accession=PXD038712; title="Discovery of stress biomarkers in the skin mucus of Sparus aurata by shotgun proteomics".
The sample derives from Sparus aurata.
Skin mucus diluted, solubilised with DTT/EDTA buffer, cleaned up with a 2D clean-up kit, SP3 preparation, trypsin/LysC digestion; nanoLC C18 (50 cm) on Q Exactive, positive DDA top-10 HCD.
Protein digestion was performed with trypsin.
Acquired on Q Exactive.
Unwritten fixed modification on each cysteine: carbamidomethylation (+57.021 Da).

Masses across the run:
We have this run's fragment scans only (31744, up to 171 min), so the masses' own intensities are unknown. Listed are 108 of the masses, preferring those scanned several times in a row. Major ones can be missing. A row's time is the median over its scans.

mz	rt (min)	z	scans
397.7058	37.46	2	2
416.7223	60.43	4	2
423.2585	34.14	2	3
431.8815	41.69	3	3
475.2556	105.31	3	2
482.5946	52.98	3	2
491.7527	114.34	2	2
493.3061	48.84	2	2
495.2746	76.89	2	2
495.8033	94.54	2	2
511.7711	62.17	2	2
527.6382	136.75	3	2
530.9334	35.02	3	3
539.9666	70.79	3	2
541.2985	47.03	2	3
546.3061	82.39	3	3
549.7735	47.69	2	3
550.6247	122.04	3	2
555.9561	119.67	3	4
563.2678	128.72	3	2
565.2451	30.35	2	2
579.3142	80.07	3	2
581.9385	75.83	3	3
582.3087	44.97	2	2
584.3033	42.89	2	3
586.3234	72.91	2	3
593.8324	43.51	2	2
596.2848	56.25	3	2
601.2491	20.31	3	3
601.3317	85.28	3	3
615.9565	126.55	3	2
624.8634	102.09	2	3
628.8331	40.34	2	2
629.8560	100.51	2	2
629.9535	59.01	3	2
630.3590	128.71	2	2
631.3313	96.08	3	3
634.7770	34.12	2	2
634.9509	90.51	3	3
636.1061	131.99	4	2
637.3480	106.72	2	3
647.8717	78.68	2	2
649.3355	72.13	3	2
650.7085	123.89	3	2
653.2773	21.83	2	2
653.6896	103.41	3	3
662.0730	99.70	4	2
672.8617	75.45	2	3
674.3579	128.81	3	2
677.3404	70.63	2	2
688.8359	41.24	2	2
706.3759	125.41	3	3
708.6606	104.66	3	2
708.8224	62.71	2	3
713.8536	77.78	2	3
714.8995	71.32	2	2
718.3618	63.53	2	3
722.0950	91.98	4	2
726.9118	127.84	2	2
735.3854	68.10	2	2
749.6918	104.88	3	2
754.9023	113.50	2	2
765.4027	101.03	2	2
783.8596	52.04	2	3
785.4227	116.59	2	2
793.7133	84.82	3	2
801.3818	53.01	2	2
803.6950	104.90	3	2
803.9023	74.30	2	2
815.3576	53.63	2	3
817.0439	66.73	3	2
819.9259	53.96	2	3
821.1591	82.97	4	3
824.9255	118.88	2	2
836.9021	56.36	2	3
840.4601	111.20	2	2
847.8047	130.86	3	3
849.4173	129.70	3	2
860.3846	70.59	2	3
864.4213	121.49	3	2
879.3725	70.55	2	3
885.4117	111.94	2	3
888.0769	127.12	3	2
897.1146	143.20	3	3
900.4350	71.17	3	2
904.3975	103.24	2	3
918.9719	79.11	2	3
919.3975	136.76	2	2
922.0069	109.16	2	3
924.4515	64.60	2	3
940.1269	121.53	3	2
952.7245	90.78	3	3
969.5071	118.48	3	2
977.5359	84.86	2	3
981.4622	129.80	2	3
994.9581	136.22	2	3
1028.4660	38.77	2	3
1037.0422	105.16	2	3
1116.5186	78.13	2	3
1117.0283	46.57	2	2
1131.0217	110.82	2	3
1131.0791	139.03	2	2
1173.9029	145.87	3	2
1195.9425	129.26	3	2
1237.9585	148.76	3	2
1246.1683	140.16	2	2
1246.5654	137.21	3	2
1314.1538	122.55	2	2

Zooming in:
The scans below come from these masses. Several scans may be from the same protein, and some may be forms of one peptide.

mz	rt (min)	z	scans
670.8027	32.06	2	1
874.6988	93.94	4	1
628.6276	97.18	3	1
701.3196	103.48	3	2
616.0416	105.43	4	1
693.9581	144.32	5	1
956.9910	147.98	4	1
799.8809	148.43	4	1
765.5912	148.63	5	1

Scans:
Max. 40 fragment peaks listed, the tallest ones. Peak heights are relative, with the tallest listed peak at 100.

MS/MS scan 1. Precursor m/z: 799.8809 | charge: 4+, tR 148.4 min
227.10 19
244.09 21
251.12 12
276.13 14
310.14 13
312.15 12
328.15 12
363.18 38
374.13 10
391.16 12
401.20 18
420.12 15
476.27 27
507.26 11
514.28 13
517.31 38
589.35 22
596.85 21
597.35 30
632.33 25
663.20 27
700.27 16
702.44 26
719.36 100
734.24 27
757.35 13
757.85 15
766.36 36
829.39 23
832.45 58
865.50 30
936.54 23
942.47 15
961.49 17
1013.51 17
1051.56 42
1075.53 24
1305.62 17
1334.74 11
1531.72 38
What it could be:
#1 VTEAIEEGIAAATMFMPETENELSDTQLR (strong, 90%)
Peak annotations: 719.36 -> y6; 832.45 -> y7; 517.31 -> y4; 1531.72 -> y13; 766.36 -> y13++; 632.33 -> y5; 1075.53 -> y9; 829.39 -> b8; 244.09 -> int. EN; 227.10 -> int. PE; 401.20 -> b4; 961.49 -> y8; 1305.62 -> y11; 1013.51 -> b10; 700.27 -> int. PETENE; 942.47 -> b9; 757.85 -> y13-NH3++; 310.14 -> int. PET-H2O; 757.35 -> y13-H2O++; 514.28 -> b5; 328.15 -> int. PET; 312.15 -> b3-H2O

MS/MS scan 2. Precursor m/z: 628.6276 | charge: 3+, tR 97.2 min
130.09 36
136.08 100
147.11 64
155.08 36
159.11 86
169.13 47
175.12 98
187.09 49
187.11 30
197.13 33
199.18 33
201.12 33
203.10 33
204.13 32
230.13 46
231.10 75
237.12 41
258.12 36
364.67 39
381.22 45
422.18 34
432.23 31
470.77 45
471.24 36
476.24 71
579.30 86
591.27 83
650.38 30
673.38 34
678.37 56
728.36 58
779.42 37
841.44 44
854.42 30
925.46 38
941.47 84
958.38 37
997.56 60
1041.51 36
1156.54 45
What it could be:
#1 RGFAFVTFDDHDSVDR (very strong, 99%)
Peak annotations: 175.12 -> y1; 579.30 -> b5; 591.27 -> y5; 476.24 -> y4; 678.37 -> b6; 1156.54 -> b10; 364.67 -> y6++; 958.38 -> y8; 779.42 -> b7; 1041.51 -> b9; 422.18 -> y7++; 432.23 -> b4; 650.38 -> a6

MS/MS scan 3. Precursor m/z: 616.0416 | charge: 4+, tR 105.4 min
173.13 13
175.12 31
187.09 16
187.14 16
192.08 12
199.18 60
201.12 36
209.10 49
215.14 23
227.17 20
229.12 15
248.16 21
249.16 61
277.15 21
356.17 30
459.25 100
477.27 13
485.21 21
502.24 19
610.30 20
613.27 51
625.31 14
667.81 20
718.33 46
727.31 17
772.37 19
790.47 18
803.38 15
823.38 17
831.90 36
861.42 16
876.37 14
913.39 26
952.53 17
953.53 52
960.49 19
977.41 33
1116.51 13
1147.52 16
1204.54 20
What it could be:
#1 AHFEQWGGLTDCVVMRDPNTK (very strong, 99%)
Peak annotations: 459.25 -> y4; 613.27 -> b5; 209.10 -> b2; 718.33 -> y12++; 831.90 -> y15++; 356.17 -> b3; 913.39 -> b8; 215.14 -> int. LT; 248.16 -> y2; 485.21 -> b4; 667.81 -> y11++; 610.30 -> y10++; 502.24 -> int. VMRD; 960.49 -> y8; 823.38 -> y15-NH3++; 861.42 -> y7; 187.14 -> int. LT-CO; 803.38 -> y14++

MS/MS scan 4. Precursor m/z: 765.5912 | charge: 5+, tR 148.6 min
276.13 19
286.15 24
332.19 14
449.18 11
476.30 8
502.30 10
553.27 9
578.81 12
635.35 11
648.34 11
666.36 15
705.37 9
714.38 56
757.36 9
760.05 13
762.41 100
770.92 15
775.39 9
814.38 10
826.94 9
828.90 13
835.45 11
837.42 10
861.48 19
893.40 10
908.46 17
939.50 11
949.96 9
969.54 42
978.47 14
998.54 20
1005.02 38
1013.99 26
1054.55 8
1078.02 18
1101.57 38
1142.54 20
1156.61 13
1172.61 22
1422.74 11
What it could be:
#1 IKPHIFFDDQMFHIEGAQELGTISAHVPYGIGQK (strong, 90%)
Peak annotations: 762.41 -> y7; 714.38 -> y14++; 1013.99 -> b17++; 1142.54 -> b19++; 998.54 -> b8; 861.48 -> y8; 1078.02 -> b18++; 770.92 -> y15++; 332.19 -> y3; 978.47 -> b16++; 1156.61 -> y11; 828.90 -> b13++; 578.81 -> y11++; 835.45 -> y16++; 635.35 -> y12++; 502.30 -> y5; 949.96 -> b15++; 705.37 -> y14-H2O++; 826.94 -> y16-NH3++; 476.30 -> b4

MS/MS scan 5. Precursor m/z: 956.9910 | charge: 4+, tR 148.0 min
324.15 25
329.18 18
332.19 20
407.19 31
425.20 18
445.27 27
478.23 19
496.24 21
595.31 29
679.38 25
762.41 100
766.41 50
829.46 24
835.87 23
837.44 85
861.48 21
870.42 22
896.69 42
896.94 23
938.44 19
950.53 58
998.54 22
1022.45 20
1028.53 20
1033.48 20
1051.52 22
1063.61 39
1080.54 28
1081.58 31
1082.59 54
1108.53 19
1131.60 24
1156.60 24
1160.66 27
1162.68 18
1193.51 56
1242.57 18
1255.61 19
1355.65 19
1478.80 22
What it could be:
#1 IKPHIFFDDQMFHIEGAQELGTISAHVPYGIGQK picked at isotope +1 (weak, 55%)
Peak annotations: 762.41 -> y7; 445.27 -> y4; 1156.60 -> y11; 998.54 -> b8; 861.48 -> y8; 332.19 -> y3; 1355.65 -> b11-NH3

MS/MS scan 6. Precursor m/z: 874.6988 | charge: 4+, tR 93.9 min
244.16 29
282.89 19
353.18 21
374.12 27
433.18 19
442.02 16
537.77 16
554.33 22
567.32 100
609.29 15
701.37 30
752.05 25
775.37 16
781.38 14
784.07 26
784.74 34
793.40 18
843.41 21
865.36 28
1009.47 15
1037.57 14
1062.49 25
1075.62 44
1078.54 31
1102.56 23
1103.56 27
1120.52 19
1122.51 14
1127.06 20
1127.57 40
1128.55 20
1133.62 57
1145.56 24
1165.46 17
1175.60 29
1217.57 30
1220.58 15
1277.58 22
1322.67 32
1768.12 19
What it could be:
#1 APPSPPPMARAAPPPSYAPAPMHAPPSAVGAPAAAPK picked at isotope +2 (strong, 90%)
Peak annotations: 567.32 -> y13++; 1133.62 -> y13; 1127.57 -> y24++ isotope; 1078.54 -> y23++; 244.16 -> y2; 1175.60 -> y25++; 784.07 -> y25+++; 1145.56 -> b23++; 554.33 -> y6; 353.18 -> b4; 1127.06 -> y24++; 775.37 -> b8

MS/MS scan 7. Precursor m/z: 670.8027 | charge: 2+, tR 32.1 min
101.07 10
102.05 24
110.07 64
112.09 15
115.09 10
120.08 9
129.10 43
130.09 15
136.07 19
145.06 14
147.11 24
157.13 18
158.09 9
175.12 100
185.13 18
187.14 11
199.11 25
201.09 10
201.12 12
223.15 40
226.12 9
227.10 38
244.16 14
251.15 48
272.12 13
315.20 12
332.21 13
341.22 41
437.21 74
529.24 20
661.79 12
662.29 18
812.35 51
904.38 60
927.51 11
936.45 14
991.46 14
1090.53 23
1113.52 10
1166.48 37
What it could be:
#1 SGGGGGRPYDFDR (strong, 90%)
Peak annotations: 175.12 -> y1; 437.21 -> y3; 904.38 -> b10; 812.35 -> y6; 1166.48 -> b12; 529.24 -> b7; 136.07 -> imm. Y; 662.29 -> p-NH3++; 112.09 -> imm. R-NH3; 145.06 -> b2; 661.79 -> p-H2O++; 158.09 -> y1-NH3; 120.08 -> imm. F

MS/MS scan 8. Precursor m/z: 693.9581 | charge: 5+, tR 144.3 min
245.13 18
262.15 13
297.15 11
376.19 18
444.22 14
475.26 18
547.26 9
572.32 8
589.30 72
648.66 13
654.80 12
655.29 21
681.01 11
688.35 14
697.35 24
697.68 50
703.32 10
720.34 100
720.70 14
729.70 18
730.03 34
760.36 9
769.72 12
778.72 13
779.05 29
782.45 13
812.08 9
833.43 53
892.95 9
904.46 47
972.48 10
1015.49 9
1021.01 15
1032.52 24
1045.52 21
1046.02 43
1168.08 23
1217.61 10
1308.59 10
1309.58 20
What it could be:
#1 YVAHQVEHESEPLKPGAAFPFVQALMNVNSR (strong, 90%)
Peak annotations: 720.34 -> y6; 589.30 -> y5; 833.43 -> y7; 697.68 -> b19+++; 904.46 -> y8; 1046.02 -> b19++; 730.03 -> b20+++; 779.05 -> b21+++; 1032.52 -> y9; 1168.08 -> b21++; 655.29 -> b11++; 1309.58 -> b11; 475.26 -> y4; 245.13 -> b2-H2O; 376.19 -> y3; 444.22 -> y8-NH3++; 262.15 -> y2; 648.66 -> b18+++; 297.15 -> int. PGAA; 972.48 -> b18++; 703.32 -> y6-NH3; 1217.61 -> b22++; 760.36 -> b13++; 1015.49 -> y9-NH3; 812.08 -> b22+++; 547.26 -> b9++

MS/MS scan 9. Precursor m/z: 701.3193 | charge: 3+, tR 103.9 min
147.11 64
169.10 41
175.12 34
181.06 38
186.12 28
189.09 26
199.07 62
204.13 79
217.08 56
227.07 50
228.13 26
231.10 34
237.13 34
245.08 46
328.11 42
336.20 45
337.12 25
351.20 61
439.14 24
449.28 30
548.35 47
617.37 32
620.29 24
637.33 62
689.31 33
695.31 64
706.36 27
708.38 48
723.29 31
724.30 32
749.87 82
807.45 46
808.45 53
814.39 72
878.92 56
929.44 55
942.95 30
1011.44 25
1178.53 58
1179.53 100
What it could be:
#1 EDTEESHLRDYFTQFGK (very strong, 99%)
Peak annotations: 749.87 -> y12++; 204.13 -> y2; 814.39 -> y13++; 147.11 -> y1; 695.31 -> p-H2O+++; 351.20 -> y3; 878.92 -> y14++; 217.08 -> a2; 929.44 -> y15++; 227.07 -> b2-H2O; 245.08 -> b2; 328.11 -> b3-H2O; 231.10 -> int. TE; 186.12 -> y2-H2O; 706.36 -> y11++
Another precursor seems to contribute: VHVLVCVIPASTVSQMDDK (3+, m/z 700.03): 237.13 -> b2; 336.20 -> b3; 449.28 -> b4; 548.35 -> b5; 708.38 -> b6; 723.29 -> y6; 807.45 -> b7; 1178.53 -> y11

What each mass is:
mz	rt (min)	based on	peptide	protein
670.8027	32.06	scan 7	SGGGGGRPYDFDR	HNRNPA1L2
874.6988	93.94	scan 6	APPSPPPMARAAPPPSYAPAPMHAPPSAVGAPAAAPK picked at isotope +2	CHCHD2
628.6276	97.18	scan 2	RGFAFVTFDDHDSVDR	HNRNPA1L2
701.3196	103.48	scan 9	EDTEESHLRDYFTQFGK	HNRNPA1L2
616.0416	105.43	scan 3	AHFEQWGGLTDCVVMRDPNTK	HNRNPA1L2
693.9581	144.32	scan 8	YVAHQVEHESEPLKPGAAFPFVQALMNVNSR	5'-nucleotidase, cytosolic IB b (A0A671Y2P5)
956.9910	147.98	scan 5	IKPHIFFDDQMFHIEGAQELGTISAHVPYGIGQK picked at isotope +1 (uncertain)	5'-nucleotidase, cytosolic IB b (A0A671Y2P5), if the peptide is right
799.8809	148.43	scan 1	VTEAIEEGIAAATMFMPETENELSDTQLR	5'-nucleotidase, cytosolic IB b (A0A671Y2P5)
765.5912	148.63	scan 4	IKPHIFFDDQMFHIEGAQELGTISAHVPYGIGQK	5'-nucleotidase, cytosolic IB b (A0A671Y2P5)

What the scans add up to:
- Scans 1, 4 and 8: 3 peptides of 5'-nucleotidase, cytosolic IB b (LOC115574610, A0A671Y2P5). These scans cover residues 108-138, 208-236 and 350-383 of its 397 residues. Scan 5 may belong here too.
- Scans 2, 3, 7 and 9: 4 peptides of Heterogeneous nuclear ribonucleoprotein A1b (HNRNPA1L2, A0A671X7L2). These scans cover residues 31-51, 113-129, 145-160 and 197-209 of its 344 residues.